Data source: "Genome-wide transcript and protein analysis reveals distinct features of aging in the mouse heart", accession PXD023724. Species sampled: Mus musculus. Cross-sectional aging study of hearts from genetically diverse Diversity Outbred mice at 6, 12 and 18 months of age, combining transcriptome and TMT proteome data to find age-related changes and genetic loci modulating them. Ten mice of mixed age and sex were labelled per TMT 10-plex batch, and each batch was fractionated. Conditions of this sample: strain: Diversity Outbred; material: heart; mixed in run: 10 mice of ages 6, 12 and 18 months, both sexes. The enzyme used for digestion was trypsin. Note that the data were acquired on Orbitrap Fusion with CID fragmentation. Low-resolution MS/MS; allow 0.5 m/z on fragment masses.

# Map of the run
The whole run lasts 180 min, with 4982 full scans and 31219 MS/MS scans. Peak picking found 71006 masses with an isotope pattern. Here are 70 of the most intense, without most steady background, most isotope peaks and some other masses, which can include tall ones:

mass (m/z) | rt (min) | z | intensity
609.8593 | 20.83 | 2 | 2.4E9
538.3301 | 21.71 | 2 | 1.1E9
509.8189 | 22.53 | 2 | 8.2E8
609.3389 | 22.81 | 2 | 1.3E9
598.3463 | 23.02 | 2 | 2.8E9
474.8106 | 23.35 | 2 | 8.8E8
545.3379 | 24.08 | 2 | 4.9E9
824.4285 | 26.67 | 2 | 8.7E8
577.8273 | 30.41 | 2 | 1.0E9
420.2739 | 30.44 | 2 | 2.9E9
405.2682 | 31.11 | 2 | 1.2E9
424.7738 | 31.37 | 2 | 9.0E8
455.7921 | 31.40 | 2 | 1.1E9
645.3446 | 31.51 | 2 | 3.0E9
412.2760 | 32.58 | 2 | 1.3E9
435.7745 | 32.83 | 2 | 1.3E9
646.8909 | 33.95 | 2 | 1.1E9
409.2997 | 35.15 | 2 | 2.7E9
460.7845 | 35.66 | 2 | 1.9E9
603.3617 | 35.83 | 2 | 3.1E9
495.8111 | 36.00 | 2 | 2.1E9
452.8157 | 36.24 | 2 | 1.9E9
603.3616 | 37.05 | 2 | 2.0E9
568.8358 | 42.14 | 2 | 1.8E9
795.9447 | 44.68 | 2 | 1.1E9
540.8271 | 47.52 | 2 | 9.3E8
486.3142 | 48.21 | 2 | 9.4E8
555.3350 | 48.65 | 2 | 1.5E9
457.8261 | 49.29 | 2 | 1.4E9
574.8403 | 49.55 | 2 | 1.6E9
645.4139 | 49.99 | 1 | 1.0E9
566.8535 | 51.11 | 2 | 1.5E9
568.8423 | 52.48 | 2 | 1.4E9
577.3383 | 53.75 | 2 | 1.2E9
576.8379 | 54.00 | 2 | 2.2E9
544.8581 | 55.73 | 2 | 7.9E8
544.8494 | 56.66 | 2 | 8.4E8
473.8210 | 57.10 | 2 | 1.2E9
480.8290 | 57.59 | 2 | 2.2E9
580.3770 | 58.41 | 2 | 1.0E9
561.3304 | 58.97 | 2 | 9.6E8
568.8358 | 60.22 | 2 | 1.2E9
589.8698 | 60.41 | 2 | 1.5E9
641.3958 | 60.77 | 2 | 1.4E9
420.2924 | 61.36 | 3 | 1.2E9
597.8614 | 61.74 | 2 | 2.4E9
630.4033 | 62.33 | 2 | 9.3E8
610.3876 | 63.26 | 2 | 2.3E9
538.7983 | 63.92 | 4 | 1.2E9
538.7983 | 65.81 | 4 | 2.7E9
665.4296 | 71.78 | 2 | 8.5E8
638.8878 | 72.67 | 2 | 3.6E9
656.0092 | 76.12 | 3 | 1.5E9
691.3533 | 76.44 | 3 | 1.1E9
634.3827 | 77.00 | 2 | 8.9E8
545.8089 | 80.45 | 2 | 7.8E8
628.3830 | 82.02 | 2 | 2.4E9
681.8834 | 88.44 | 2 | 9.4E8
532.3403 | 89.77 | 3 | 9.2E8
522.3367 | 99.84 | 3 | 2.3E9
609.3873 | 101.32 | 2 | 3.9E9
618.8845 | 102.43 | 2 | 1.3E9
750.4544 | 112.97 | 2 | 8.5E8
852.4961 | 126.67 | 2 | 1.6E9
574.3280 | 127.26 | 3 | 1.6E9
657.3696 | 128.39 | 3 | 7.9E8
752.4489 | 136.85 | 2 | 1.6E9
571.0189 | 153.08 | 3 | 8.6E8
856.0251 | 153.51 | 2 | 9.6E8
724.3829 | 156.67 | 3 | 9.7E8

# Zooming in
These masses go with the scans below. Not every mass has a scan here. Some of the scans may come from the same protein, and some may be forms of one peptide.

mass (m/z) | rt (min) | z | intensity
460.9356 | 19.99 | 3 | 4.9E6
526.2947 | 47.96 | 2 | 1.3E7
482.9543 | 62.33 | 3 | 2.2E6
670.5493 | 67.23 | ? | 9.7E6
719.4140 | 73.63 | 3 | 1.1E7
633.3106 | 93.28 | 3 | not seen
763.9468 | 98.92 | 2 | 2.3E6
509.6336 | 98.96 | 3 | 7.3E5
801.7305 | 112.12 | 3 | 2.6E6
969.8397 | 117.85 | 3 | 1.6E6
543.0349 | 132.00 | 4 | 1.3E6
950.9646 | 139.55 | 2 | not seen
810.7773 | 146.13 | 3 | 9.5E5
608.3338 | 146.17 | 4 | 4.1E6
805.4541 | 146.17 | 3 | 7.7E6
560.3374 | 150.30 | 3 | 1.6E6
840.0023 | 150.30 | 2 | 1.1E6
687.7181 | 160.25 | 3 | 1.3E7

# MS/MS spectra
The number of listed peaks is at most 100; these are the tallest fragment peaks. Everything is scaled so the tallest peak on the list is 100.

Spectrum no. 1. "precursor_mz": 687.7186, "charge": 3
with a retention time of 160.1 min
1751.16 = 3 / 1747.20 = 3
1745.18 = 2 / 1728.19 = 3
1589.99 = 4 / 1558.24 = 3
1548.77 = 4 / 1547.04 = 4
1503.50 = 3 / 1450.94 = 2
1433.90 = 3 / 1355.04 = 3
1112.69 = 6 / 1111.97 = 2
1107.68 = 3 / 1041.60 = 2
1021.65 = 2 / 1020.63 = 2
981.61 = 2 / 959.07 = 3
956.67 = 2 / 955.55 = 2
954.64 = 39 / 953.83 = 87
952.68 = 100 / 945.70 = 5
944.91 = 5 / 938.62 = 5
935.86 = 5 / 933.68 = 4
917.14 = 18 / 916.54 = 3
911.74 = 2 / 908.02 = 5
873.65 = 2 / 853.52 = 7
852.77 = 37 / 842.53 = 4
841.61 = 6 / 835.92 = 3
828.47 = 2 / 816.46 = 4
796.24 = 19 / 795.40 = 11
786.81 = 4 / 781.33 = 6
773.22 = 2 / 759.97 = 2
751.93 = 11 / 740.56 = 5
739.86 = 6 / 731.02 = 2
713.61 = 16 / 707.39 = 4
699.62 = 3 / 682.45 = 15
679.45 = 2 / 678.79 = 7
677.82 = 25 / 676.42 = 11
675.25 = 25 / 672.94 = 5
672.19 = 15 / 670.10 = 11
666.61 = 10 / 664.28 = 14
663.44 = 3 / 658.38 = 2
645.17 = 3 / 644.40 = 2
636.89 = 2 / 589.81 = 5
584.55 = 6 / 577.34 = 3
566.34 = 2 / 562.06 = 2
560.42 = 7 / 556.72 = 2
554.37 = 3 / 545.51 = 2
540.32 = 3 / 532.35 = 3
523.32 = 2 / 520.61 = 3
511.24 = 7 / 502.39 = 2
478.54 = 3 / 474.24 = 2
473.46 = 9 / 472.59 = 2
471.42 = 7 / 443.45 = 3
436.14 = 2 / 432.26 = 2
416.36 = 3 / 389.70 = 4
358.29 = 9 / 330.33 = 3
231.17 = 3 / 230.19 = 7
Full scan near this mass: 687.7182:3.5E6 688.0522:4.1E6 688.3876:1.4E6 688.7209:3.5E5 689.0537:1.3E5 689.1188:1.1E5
Peak labels: no ion series assigned
Putative IDs: not identified

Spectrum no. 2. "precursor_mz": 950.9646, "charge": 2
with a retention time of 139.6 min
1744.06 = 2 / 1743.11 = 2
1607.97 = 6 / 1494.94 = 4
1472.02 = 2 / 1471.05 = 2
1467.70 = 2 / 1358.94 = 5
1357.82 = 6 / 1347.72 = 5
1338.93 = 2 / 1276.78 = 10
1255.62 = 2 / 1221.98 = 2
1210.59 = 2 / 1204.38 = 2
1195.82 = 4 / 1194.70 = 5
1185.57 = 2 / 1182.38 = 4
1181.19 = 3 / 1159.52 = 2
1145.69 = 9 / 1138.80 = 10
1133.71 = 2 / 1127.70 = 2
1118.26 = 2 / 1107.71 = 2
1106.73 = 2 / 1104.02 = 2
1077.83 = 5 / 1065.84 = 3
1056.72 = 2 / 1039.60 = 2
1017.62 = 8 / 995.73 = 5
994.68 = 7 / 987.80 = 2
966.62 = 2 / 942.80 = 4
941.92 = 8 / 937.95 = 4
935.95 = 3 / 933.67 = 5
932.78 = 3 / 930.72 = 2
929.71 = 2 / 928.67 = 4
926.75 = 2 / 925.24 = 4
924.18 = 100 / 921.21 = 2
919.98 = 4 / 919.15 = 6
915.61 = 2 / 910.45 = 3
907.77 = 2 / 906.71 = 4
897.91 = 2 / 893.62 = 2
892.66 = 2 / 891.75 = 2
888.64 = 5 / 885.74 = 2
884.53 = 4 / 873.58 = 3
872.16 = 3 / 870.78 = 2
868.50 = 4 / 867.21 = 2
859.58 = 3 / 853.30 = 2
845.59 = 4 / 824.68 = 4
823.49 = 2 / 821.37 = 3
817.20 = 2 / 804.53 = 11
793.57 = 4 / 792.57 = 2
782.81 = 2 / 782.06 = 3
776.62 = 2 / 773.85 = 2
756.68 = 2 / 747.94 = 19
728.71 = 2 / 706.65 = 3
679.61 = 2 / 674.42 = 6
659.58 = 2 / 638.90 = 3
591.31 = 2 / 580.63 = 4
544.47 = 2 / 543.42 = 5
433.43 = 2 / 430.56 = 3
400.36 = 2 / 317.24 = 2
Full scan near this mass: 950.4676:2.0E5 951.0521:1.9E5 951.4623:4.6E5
Peak labels: 884.53 (y7) | 400.36 (b2 +(tmt)-VA) | 845.59 (b6) | 1017.62 (b8 +TA) | 1145.69 (b9 +Q) | 1276.78 (b10 +M) | 1347.72 (b11 +A) | 1494.94 (b12 +M(ox)) | 1607.97 (b13 +L) | 928.67 (b7-H2O) | 941.92 (parent-H2O++) | 929.71 (b7-H2O 13C)
Putative IDs:
1. (tmt)-VAMQDATAQMAM(ox)LQF - 90%

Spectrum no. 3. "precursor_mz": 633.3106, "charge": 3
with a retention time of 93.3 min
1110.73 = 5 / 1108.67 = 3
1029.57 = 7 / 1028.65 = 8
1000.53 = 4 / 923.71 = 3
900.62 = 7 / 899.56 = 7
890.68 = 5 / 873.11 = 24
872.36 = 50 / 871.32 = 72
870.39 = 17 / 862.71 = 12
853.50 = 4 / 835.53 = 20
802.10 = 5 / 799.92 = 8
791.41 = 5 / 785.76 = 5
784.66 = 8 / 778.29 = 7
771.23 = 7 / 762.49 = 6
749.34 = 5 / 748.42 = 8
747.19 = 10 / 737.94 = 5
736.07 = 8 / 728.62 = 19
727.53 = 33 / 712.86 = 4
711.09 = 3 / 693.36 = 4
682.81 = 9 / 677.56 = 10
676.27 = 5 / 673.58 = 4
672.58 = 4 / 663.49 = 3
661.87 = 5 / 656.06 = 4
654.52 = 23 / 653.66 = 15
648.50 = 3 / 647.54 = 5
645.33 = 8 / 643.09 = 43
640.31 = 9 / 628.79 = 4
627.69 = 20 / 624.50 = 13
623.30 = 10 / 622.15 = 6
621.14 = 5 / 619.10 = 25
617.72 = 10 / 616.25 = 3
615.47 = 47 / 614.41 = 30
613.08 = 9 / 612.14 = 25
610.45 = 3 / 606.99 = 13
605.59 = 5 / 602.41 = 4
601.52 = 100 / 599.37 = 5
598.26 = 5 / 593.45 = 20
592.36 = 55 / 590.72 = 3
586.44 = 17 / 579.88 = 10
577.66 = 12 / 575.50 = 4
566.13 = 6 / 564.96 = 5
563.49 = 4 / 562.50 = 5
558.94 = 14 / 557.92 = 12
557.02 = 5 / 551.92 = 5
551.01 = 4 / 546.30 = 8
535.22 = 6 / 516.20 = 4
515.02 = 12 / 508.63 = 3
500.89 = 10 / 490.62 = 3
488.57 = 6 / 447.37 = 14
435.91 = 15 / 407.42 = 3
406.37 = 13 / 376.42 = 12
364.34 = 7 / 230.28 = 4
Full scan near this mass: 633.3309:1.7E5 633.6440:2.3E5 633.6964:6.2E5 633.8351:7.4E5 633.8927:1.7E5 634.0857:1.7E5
Peak labels: 406.37 (y4) | 535.22 (y5 +E) | 592.36 (y6 +G) | 870.39 (y8 +N(deam)Y) | 435.91 (y8++) | 557.92 (y10++ +DE) | 643.09 (y12++ +IG) | 614.41 (b3 +(tmt)-WVV) | 727.53 (b4 +I) | 784.66 (b5 +G) | 899.56 (b6 +D) | 1028.65 (b7 +E) | 515.02 (b7++) | 747.19 (b11++) | 862.71 (b14++ +GSS) | 586.44 (a3 or y11++) | 627.69 (parent-H2O+++) | 407.42 (y4 13C) | 593.45 (y6 13C) | 728.62 (b4 13C) | 1029.57 (b7 13C)
Putative IDs:
1. (tmt)-WVVIGDEN(deam)YGEGSSR - 95%

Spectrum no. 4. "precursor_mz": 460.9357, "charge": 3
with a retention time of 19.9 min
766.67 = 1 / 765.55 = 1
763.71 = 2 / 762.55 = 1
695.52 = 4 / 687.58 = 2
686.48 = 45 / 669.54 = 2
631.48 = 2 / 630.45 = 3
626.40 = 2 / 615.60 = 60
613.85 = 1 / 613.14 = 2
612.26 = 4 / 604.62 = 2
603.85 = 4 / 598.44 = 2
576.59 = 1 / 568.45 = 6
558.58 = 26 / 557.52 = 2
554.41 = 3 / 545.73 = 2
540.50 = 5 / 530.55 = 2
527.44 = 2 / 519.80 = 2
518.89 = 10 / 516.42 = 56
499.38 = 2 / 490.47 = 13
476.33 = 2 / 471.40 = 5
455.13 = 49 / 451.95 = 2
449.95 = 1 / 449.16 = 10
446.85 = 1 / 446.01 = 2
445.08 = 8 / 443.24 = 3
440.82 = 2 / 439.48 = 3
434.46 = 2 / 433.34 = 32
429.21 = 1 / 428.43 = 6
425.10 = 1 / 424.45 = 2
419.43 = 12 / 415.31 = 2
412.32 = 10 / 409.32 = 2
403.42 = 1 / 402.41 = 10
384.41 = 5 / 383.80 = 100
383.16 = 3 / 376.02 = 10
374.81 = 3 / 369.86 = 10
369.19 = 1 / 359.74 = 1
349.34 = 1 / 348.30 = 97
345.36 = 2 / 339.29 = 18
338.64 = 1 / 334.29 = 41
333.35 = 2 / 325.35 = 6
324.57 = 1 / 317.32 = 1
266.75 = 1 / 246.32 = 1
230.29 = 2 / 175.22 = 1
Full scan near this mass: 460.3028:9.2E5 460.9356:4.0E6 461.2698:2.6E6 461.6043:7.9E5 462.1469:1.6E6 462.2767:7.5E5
Peak labels: 402.41 (y4) | 516.42 (y5 +N) | 615.60 (y6 +V) | 686.48 (y7 +A) | 412.32 (y8++ +H) | 471.40 (b3 +(tmt)-IAG) | 558.58 (b4 +S) | 695.52 (b5 +H) | 348.30 (b5++) | 383.80 (b6++ +A) | 433.34 (b7++ +V) | 490.47 (b8++ +N) | 518.89 (b9++ +G) | 568.45 (b10++ +V) | 499.38 (y5-NH3) | 598.44 (y6-NH3) | 540.50 (b4-H2O) | 339.29 (b5-H2O++) | 455.13 (parent-H2O+++) | 403.42 (y4 13C) | 687.58 (y7 13C)
Putative IDs:
1. (tmt)-IAGSHAVNGVAR - 99%

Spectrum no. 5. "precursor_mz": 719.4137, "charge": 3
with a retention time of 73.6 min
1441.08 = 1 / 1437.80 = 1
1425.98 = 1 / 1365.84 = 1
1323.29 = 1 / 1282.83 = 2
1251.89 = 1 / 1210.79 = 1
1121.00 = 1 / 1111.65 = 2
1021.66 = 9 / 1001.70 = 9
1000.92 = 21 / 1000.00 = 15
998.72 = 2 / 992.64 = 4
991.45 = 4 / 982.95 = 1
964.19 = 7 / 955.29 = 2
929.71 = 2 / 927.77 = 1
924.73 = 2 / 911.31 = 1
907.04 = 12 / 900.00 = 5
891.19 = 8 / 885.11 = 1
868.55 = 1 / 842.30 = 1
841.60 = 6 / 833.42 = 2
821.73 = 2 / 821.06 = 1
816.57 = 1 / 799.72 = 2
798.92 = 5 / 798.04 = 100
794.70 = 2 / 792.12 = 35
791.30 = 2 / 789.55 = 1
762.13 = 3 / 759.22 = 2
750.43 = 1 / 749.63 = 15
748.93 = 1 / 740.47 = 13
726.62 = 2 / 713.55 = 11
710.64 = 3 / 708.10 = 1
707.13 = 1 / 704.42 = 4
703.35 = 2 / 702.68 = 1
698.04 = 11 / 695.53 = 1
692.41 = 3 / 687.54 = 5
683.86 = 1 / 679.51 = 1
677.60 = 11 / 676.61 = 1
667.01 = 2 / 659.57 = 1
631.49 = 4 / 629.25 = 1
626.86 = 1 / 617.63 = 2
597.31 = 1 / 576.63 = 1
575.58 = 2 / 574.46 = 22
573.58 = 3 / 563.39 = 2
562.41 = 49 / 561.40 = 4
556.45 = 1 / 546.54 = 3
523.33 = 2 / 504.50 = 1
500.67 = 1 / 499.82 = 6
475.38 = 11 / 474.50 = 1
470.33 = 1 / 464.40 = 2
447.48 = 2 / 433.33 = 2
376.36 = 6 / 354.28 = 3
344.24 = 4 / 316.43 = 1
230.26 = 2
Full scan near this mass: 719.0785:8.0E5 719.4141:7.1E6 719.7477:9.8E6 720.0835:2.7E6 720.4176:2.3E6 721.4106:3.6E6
Peak labels: 376.36 (y1 +K(tmt)) | 562.41 (y3 +GE) | 677.60 (y4 +D) | 792.12 (y12++) | 841.60 (y13++ +V) | 561.40 (y13+++) | 907.04 (y14++ +M) | 344.24 (b1 +(tmt)-N) | 475.38 (b2 +M) | 574.46 (b3 +V) | 499.82 (b7++) | 740.47 (b11++) | 798.04 (b12++ +D) | 891.19 (b14++ +GE) | 546.54 (a3) | 713.55 (parent-H2O+++) | 563.39 (y3 13C) | 575.58 (b3 13C)
Putative IDs:
1. (tmt)-NMVPQQALVIRDGEK(tmt) - 99%

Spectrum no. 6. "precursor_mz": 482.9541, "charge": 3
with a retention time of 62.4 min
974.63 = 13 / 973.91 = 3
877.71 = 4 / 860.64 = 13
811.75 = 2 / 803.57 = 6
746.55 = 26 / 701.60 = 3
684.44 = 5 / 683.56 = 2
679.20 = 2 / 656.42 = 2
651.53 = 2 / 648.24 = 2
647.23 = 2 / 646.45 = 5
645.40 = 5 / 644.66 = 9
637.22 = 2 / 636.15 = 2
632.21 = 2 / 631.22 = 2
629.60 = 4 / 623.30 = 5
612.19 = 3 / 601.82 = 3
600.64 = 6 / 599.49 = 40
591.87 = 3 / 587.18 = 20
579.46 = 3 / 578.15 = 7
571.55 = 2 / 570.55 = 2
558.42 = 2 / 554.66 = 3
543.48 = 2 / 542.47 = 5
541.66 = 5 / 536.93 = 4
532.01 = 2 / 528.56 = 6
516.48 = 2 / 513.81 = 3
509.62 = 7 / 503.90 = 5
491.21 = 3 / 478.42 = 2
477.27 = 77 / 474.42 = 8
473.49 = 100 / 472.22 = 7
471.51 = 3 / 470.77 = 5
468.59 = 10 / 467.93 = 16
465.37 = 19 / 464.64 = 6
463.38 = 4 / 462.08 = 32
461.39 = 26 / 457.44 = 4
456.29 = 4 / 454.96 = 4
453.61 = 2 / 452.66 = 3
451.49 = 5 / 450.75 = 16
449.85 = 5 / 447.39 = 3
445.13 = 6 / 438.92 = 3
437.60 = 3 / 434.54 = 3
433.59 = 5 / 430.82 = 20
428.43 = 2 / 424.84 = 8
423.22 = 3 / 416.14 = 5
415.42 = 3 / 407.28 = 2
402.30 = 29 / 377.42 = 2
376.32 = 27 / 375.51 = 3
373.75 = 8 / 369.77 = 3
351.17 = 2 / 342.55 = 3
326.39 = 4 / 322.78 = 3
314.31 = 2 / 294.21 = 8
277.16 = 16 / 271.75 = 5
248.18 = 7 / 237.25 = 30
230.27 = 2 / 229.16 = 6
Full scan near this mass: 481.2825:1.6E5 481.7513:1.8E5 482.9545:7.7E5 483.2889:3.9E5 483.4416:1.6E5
Peak labels: 376.32 (y1 +K(tmt)) | 473.49 (y2 +P) | 237.25 (y2++) | 587.18 (y3 +N) | 644.66 (y4 +G) | 701.60 (y5 +G) | 457.44 (b2 +(tmt)-NI) | 599.49 (b4 +AA) | 746.55 (b5 +F) | 373.75 (b5++) | 803.57 (b6 +G) | 402.30 (b6++) | 860.64 (b7 +G) | 430.82 (b7++) | 974.63 (b8 +N) | 477.27 (parent-H2O+++) | 377.42 (y1 13C) | 474.42 (y2 13C) | 600.64 (b4 13C)
Putative IDs:
1. (tmt)-NIAAFGGNPK(tmt) - 99%

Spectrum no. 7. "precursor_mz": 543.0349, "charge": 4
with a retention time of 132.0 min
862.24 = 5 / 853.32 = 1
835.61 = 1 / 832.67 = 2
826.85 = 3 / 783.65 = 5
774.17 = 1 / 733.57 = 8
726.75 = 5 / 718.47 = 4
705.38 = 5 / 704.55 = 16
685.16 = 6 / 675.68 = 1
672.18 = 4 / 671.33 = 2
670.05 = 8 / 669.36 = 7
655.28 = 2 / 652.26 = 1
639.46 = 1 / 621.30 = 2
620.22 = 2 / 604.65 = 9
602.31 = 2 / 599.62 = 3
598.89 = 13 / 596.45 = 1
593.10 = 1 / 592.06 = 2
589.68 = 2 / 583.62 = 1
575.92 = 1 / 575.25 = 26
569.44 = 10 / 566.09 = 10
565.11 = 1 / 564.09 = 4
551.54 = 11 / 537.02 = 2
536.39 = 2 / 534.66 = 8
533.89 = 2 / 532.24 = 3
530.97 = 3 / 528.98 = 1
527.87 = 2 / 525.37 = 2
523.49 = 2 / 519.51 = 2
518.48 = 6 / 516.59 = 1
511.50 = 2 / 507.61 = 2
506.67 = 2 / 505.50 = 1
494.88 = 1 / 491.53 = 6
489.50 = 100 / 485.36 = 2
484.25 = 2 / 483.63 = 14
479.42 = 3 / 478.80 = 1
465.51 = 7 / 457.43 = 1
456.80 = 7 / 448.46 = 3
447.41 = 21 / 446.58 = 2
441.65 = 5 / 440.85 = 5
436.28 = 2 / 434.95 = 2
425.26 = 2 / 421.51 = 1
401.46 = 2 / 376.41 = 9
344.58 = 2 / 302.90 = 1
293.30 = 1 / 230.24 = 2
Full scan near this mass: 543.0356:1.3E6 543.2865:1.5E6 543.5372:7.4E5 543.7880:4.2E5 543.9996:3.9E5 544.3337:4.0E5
Peak labels: 376.41 (y1 +K(tmt)) | 447.41 (y2 +A) | 518.48 (y3 +A) | 704.55 (y4 +W) | 783.65 (y12++) | 491.53 (b2 +(tmt)-NF) | 718.47 (b4 +IN) | 832.67 (b5 +N) | 733.57 (b11++) | 489.50 (b11+++) | 448.46 (y2 13C) | 519.51 (y3 13C) | 705.38 (y4 13C)
Putative IDs:
1. (tmt)-NFINNPLAQADWAAK(tmt) and a calcium ion in place of two protons (+37.947 Da), position not fixed by the fragments - 90%

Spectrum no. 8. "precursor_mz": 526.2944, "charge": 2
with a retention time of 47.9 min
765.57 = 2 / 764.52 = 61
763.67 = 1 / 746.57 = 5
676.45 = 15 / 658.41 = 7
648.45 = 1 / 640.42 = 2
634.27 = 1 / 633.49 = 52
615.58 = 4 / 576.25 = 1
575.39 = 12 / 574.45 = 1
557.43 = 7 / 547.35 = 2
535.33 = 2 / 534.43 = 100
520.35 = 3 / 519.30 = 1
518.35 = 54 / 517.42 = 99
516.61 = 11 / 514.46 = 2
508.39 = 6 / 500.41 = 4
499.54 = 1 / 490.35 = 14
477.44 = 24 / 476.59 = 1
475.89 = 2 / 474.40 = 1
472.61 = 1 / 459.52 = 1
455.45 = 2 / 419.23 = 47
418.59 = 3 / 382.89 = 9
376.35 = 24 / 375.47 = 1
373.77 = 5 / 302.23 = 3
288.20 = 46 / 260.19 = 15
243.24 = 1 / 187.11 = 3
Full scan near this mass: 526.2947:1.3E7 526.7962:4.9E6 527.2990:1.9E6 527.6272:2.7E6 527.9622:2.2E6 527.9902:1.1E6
Peak labels: 376.35 (y1 +K(tmt)) | 477.44 (y2 +T) | 534.43 (y3 +G) | 633.49 (y4 +V) | 764.52 (y5 +M) | 382.89 (y5++) | 475.89 (y6++ +W) | 288.20 (b2 +TW) | 419.23 (b3 +M) | 575.39 (b5 +VG) | 676.45 (b6 +T) | 615.58 (y4-H2O) | 746.57 (y5-H2O) | 373.77 (y5-H2O++) | 500.41 (b4-H2O) | 557.43 (b5-H2O) | 658.41 (b6-H2O) | 260.19 (a2) | 490.35 (a4) | 517.42 (parent-H2O++) | 535.33 (y3 13C) | 576.25 (b5 13C) | 765.57 (y5 13C)
Putative IDs:
1. TWMVGTK(tmt) - 99%

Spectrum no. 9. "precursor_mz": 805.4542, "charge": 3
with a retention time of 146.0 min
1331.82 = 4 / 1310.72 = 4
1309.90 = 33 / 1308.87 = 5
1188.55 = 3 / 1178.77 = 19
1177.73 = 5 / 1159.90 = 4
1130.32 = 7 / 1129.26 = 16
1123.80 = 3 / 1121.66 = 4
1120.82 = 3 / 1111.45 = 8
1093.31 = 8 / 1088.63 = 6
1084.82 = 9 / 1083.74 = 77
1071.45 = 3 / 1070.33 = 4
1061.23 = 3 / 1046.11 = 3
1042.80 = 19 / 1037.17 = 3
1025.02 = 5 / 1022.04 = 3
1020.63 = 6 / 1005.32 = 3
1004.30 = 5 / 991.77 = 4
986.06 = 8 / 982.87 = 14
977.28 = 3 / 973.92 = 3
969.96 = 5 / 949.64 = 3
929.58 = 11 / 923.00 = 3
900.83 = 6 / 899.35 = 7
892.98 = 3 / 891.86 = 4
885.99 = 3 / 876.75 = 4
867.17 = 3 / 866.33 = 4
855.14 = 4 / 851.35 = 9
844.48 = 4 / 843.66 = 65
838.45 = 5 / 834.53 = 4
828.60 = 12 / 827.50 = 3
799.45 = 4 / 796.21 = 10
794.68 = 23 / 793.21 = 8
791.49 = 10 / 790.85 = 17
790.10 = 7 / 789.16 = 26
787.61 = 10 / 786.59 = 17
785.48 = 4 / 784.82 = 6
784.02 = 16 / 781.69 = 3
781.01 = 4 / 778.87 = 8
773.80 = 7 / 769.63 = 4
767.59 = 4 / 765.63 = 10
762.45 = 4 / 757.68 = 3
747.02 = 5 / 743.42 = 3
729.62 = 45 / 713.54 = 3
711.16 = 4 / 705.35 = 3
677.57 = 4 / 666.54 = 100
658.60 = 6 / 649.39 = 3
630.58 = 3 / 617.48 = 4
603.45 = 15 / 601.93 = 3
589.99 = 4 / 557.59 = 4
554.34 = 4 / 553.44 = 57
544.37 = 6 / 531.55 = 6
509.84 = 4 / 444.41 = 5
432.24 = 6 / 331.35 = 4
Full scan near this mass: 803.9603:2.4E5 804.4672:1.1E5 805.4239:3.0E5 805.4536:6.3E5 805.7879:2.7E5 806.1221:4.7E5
Peak labels: 786.59 (y7) | 1083.74 (y10 +PTV) | 843.66 (y16++) | 929.58 (y18++ +GD) | 1042.80 (y20++ +LL) | 331.35 (b1 +(tmt)-T) | 444.41 (b2 +L) | 729.62 (b5 +LGD) | 828.60 (b6 +V) | 1123.80 (b9 +PVV) | 1331.82 (b11 +AD(na)) | 666.54 (b11++) | 765.63 (b13++ +PT) | 787.61 (y7 13C) | 1084.82 (y10 13C)
Putative IDs:
1. (tmt)-TLLGDVPVVADPTVPNVTVTR with a sodium ion in place of a proton (+21.982 Da); the site is not settled - 90%

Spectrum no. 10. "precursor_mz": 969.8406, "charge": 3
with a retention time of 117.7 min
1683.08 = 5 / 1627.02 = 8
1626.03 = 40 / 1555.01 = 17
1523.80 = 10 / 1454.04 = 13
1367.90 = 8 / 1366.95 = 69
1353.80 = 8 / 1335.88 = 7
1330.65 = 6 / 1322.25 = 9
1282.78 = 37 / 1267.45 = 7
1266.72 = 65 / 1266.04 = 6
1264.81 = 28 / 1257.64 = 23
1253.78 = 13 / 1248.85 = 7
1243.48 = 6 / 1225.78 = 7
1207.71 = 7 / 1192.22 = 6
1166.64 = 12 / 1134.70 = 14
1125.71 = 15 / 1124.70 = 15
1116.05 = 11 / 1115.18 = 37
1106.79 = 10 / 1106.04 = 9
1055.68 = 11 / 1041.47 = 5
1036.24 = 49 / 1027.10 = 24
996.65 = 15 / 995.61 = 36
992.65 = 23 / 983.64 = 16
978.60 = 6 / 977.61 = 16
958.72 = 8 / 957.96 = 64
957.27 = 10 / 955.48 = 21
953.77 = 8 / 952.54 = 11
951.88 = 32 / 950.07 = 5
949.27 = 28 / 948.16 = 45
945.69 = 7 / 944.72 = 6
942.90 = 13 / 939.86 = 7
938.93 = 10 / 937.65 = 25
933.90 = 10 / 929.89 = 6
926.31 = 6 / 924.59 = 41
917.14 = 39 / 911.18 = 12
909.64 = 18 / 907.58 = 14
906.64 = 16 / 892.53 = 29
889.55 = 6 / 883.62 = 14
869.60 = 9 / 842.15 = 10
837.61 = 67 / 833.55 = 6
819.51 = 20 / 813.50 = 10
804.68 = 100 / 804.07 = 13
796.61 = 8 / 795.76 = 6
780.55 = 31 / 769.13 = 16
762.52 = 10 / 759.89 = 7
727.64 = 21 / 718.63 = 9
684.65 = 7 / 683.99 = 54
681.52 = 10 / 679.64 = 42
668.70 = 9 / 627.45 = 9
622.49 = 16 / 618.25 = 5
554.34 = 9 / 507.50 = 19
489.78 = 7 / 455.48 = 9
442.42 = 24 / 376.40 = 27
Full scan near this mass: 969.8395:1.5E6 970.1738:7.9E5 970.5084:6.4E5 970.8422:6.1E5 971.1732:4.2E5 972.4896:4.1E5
Peak labels: 376.40 (y1 +K(tmt)) | 507.50 (y2 +M) | 622.49 (y3 +N(deam)) | 679.64 (y4 +G) | 780.55 (y5 +T) | 837.61 (y6 +G) | 924.59 (y7 +S) | 995.61 (y8 +A) | 1124.70 (y9 +E) | 1282.78 (y11 +GT) | 1353.80 (y12 +A) | 442.42 (b2 +(tmt)-VI) | 681.52 (b5 +PAA) | 796.61 (b6 +D) | 909.64 (b7 +L) | 1125.71 (b9 +SE) | 1253.78 (b10 +Q) | 1366.95 (b11 +I) | 683.99 (b11++) | 1454.04 (b12 +S) | 727.64 (b12++) | 1555.01 (b13 +T) | 1626.03 (b14 +A) | 813.50 (b14++) | 1683.08 (b15 +G) | 842.15 (b15++) | 957.27 (b17++ +TE) | 992.65 (b18++ +A) | 1036.24 (b19++ +S) | 1115.18 (b21++ +GT) | 1266.72 (b24++ +GN(deam)M) | 906.64 (y7-H2O) | 977.61 (y8-H2O) | 1207.71 (y10-H2O) | 1264.81 (y11-H2O) | 1523.80 (y14-H2O) | 718.63 (b12-H2O++) | 769.13 (b13-H2O++) | 804.68 (b14-H2O++) | 983.64 (b18-H2O++) | 1055.68 (b20-H2O++) | 1134.70 (b22-H2O++) | 1192.22 (b23-H2O++) | 762.52 (y5-H2O or y14-H2O++) | 1367.90 (b11 13C) | 1627.02 (b14 13C)
Putative IDs:
1. (tmt)-VIPAADLSEQISTAGTEASGTGN(deam)MK(tmt) - 95%

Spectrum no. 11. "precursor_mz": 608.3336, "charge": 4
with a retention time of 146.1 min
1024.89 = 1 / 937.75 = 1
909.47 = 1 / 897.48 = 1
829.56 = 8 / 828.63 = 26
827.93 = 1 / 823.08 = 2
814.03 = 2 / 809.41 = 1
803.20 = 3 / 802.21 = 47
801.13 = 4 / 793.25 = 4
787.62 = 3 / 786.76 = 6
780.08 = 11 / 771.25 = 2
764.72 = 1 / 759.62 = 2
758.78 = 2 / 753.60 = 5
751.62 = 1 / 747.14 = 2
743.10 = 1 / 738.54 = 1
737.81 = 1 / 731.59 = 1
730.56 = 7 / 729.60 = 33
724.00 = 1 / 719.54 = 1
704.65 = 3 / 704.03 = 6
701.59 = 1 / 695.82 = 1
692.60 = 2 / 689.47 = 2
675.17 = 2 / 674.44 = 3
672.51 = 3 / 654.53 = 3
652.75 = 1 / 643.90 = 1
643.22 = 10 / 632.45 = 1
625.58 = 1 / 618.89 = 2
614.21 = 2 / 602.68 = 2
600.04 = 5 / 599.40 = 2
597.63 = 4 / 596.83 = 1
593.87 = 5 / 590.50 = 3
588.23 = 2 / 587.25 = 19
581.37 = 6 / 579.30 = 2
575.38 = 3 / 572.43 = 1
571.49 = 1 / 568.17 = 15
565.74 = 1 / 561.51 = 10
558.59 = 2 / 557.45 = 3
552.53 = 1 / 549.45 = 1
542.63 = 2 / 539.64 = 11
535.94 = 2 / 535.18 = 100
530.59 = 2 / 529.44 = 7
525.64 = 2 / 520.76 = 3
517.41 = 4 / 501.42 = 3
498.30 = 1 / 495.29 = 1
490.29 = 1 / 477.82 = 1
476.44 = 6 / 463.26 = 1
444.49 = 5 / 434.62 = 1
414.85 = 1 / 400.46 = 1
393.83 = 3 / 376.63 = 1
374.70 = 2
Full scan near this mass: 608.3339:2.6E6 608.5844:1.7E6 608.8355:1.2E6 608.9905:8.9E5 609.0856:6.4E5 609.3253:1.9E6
Relative to scan 9, this peptide measures about 15.96 Da heavier. The peaks in common include scan 9's b2, b5 and b6. Moved by the same mass, divided by the ion's charge: scan 9's b11++ to 674.44.
Peak labels: 476.44 (y4) | 393.83 (y7++ +PNV) | 654.53 (y12++) | 704.03 (y13++ +V) | 753.60 (y14++ +V) | 802.21 (y15++ +P) | 444.49 (b2 +(tmt)-TL) | 729.60 (b5 +LGD) | 828.63 (b6 +V) | 674.44 (b11++) | 823.08 (b14++ +PTV) | 672.51 (y6-NH3) | 539.64 (b3-H2O) | 529.44 (a3) | 730.56 (b5 13C) | 829.56 (b6 13C)
Putative IDs:
1. (tmt)-TLLGDVPVVADPTVPNVTVTR plus a calcium ion in place of two protons (+37.947 Da), site not determined - 90%

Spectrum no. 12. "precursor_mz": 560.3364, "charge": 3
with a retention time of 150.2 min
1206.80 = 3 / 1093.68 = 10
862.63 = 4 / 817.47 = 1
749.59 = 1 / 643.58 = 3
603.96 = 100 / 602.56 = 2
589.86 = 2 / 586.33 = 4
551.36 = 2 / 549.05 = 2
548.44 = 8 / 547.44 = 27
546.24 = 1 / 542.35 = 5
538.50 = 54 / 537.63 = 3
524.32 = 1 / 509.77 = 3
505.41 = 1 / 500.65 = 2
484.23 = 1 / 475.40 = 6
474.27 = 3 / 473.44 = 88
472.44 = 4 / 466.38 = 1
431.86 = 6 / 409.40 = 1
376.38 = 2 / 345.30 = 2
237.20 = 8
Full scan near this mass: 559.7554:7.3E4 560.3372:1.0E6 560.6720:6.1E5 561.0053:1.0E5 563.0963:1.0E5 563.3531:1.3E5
Peak labels: 376.38 (y1 +K(tmt)) | 473.44 (y2 +P) | 237.20 (y2++) | 643.58 (y4 +GL) | 602.56 (b3 +(tmt)-MLQ) | 862.63 (b5 +FI) | 431.86 (b5++) | 475.40 (b6++ +S) | 1093.68 (b8 +SG) | 547.44 (b8++) | 1206.80 (b9 +L) | 538.50 (b8-H2O++)
Putative IDs:
1. (tmt)-MLQFISSGLPK(tmt) - 99%

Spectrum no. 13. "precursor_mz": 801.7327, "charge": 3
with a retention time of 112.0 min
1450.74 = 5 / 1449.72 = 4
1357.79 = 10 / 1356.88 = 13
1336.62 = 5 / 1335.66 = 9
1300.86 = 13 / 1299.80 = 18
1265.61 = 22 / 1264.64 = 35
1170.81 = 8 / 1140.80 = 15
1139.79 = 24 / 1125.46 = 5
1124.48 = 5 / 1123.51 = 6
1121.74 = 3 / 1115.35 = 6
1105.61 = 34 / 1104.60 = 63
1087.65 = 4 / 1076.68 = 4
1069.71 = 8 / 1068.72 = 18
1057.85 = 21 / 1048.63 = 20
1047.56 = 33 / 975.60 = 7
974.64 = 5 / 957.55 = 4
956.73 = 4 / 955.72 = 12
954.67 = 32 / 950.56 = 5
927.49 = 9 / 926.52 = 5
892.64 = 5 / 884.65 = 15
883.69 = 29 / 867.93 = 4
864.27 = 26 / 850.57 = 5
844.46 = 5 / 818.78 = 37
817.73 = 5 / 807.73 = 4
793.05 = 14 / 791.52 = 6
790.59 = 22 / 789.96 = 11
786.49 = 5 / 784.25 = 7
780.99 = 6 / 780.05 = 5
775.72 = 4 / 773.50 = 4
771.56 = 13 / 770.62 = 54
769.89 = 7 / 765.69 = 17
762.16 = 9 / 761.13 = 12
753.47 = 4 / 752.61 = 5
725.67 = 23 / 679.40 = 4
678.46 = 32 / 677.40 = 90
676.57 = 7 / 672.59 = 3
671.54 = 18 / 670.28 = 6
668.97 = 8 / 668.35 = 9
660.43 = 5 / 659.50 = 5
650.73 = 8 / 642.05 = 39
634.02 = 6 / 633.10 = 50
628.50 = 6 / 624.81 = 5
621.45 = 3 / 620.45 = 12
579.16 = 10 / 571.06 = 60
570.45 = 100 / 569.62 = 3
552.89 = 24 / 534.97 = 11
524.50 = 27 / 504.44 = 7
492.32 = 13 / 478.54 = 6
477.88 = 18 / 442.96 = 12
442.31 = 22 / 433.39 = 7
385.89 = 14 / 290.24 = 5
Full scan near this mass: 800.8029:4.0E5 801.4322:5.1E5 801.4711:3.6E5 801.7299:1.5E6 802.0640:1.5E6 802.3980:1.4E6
Peak labels: 290.24 (y2 +DR) | 492.32 (y3 +W(ox)) | 620.45 (y4 +Q) | 677.40 (y5 +G) | 790.59 (y6 +I) | 950.56 (y7 +C(cam)) | 1047.56 (y8 +P) | 524.50 (y8++) | 1104.60 (y9 +G) | 552.89 (y9++) | 1264.64 (y10 +C(cam)) | 633.10 (y10++) | 1335.66 (y11 +A) | 668.35 (y11++) | 1449.72 (y12 +N) | 725.67 (y12++) | 761.13 (y13++ +A) | 671.54 (b5) | 770.62 (b6 +V) | 385.89 (b6++) | 883.69 (b7 +L) | 954.67 (b8 +A) | 477.88 (b8++) | 1068.72 (b9 +N) | 534.97 (b9++) | 1139.79 (b10 +A) | 570.45 (b10++) | 1299.80 (b11 +C(cam)) | 1356.88 (b12 +G) | 864.27 (b15++ +PC(cam)I) | 892.64 (b16++ +G) | 1057.85 (b18++ +QW(ox)) | 773.50 (y6-NH3) | 1087.65 (y9-NH3) | 1121.74 (b10-H2O) | 621.45 (y4 13C) | 672.59 (b5 13C) | 678.46 (y5 13C) | 771.56 (b6 13C) | 791.52 (y6 13C) | 884.65 (b7 13C) | 955.72 (b8 13C) | 1048.63 (y8 13C) | 1069.71 (b9 13C) | 1105.61 (y9 13C) | 1140.80 (b10 13C) | 1265.61 (y10 13C) | 1300.86 (b11 13C) | 1336.62 (y11 13C) | 1357.79 (b12 13C) | 1450.74 (y12 13C)
Putative IDs:
1. (tmt)-DVGGIVLANAC(cam)GPC(cam)IGQW(ox)DR - 90%

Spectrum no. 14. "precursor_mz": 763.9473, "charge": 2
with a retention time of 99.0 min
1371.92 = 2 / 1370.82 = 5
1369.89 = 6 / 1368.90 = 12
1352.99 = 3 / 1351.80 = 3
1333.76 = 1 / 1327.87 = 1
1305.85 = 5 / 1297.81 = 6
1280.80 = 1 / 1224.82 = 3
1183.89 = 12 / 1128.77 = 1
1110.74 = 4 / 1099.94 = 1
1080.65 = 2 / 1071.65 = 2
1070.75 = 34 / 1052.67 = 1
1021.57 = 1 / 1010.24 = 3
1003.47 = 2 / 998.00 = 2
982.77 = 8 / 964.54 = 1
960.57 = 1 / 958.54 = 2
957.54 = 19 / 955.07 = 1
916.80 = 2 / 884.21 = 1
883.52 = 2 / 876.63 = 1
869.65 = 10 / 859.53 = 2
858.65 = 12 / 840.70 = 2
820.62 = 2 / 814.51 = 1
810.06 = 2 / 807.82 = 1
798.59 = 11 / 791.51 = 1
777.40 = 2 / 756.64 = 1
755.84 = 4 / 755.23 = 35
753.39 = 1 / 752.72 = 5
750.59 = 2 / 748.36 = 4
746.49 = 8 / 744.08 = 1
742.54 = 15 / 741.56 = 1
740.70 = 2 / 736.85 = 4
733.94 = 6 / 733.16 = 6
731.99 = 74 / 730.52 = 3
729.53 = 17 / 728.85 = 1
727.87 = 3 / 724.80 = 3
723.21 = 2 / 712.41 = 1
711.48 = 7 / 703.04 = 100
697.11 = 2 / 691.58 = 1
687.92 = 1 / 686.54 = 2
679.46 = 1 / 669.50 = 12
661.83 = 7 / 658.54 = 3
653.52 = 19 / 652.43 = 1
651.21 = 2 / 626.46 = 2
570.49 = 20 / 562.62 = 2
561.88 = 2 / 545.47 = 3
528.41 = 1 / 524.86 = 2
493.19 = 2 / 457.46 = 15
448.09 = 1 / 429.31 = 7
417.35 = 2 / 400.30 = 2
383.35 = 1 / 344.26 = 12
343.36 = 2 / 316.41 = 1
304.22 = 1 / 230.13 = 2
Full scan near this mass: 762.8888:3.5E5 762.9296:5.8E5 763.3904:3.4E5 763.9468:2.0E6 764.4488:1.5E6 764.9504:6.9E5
Peak labels: 545.47 (y4) | 658.54 (y5 +L) | 729.53 (y6 +A) | 858.65 (y7 +E) | 957.54 (y8 +V) | 1070.75 (y9 +I) | 1183.89 (y10 +I) | 344.26 (b1 +(tmt)-N) | 457.46 (b2 +I) | 570.49 (b3 +I) | 669.50 (b4 +V) | 798.59 (b5 +E) | 869.65 (b6 +A) | 982.77 (b7 +L) | 1110.74 (b8 +Q) | 1224.82 (b9 +N) | 1352.99 (b10 +Q) | 711.48 (y6-H2O) | 840.70 (y7-H2O) | 755.23 (parent-H2O++) | 712.41 (y6-H2O 13C) | 730.52 (y6 13C) | 859.53 (y7 13C) | 958.54 (y8 13C) | 1071.65 (y9 13C)
Putative IDs:
1. (tmt)-NIIVEALQNQR - 99%

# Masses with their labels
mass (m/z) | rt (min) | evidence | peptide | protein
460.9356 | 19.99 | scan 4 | (tmt)-IAGSHAVNGVAR | Pygm
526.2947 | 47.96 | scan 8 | TWMVGTK(tmt) | Ehd2
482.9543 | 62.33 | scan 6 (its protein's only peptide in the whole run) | (tmt)-NIAAFGGNPK(tmt) | Bche (rests on one peptide)
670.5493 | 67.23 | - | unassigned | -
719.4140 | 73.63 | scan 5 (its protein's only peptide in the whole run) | (tmt)-NMVPQQALVIRDGEK(tmt) | Atp1a4 (rests on one peptide)
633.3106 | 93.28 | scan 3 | (tmt)-WVVIGDEN(deam)YGEGSSR | Aco2
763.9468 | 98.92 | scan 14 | (tmt)-NIIVEALQNQR | Fn1
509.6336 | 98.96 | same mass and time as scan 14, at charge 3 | (tmt)-NIIVEALQNQR | Fn1
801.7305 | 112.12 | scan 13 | (tmt)-DVGGIVLANAC(cam)GPC(cam)IGQW(ox)DR | Aco2
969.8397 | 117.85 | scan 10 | (tmt)-VIPAADLSEQISTAGTEASGTGN(deam)MK(tmt) | Pygm
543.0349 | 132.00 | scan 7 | (tmt)-NFINNPLAQADWAAK(tmt), carrying a calcium ion in place of two protons (+37.947 Da) at an undetermined site | Myh9
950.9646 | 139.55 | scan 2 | (tmt)-VAMQDATAQMAM(ox)LQF | Aco2
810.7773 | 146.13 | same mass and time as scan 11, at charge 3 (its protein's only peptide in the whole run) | (tmt)-TLLGDVPVVADPTVPNVTVTR + a calcium ion in place of two protons (+37.947 Da) (site open) | Arhgdib (rests on one peptide)
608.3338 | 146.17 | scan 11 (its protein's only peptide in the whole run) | (tmt)-TLLGDVPVVADPTVPNVTVTR with a calcium ion in place of two protons (+37.947 Da); the site is not settled | Arhgdib (rests on one peptide)
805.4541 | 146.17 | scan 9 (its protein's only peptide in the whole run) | (tmt)-TLLGDVPVVADPTVPNVTVTR and a sodium ion in place of a proton (+21.982 Da), position not fixed by the fragments | Arhgdib (rests on one peptide)
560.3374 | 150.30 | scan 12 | (tmt)-MLQFISSGLPK(tmt) | Aco2
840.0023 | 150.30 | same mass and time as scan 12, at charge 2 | (tmt)-MLQFISSGLPK(tmt) | Aco2
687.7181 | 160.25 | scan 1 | unassigned | -

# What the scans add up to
- Scans 2, 3, 12 and 13: 4 peptides of Aconitate hydratase, mitochondrial (Aco2, Q99KI0). These scans cover residues 96-117, 438-457 and 657-671 of its 780 residues.
- Scans 4 and 10: 2 peptides of Glycogen phosphorylase, muscle form (Pygm, Q9WUB3). These scans cover residues 447-458 and 657-681 of its 842 residues.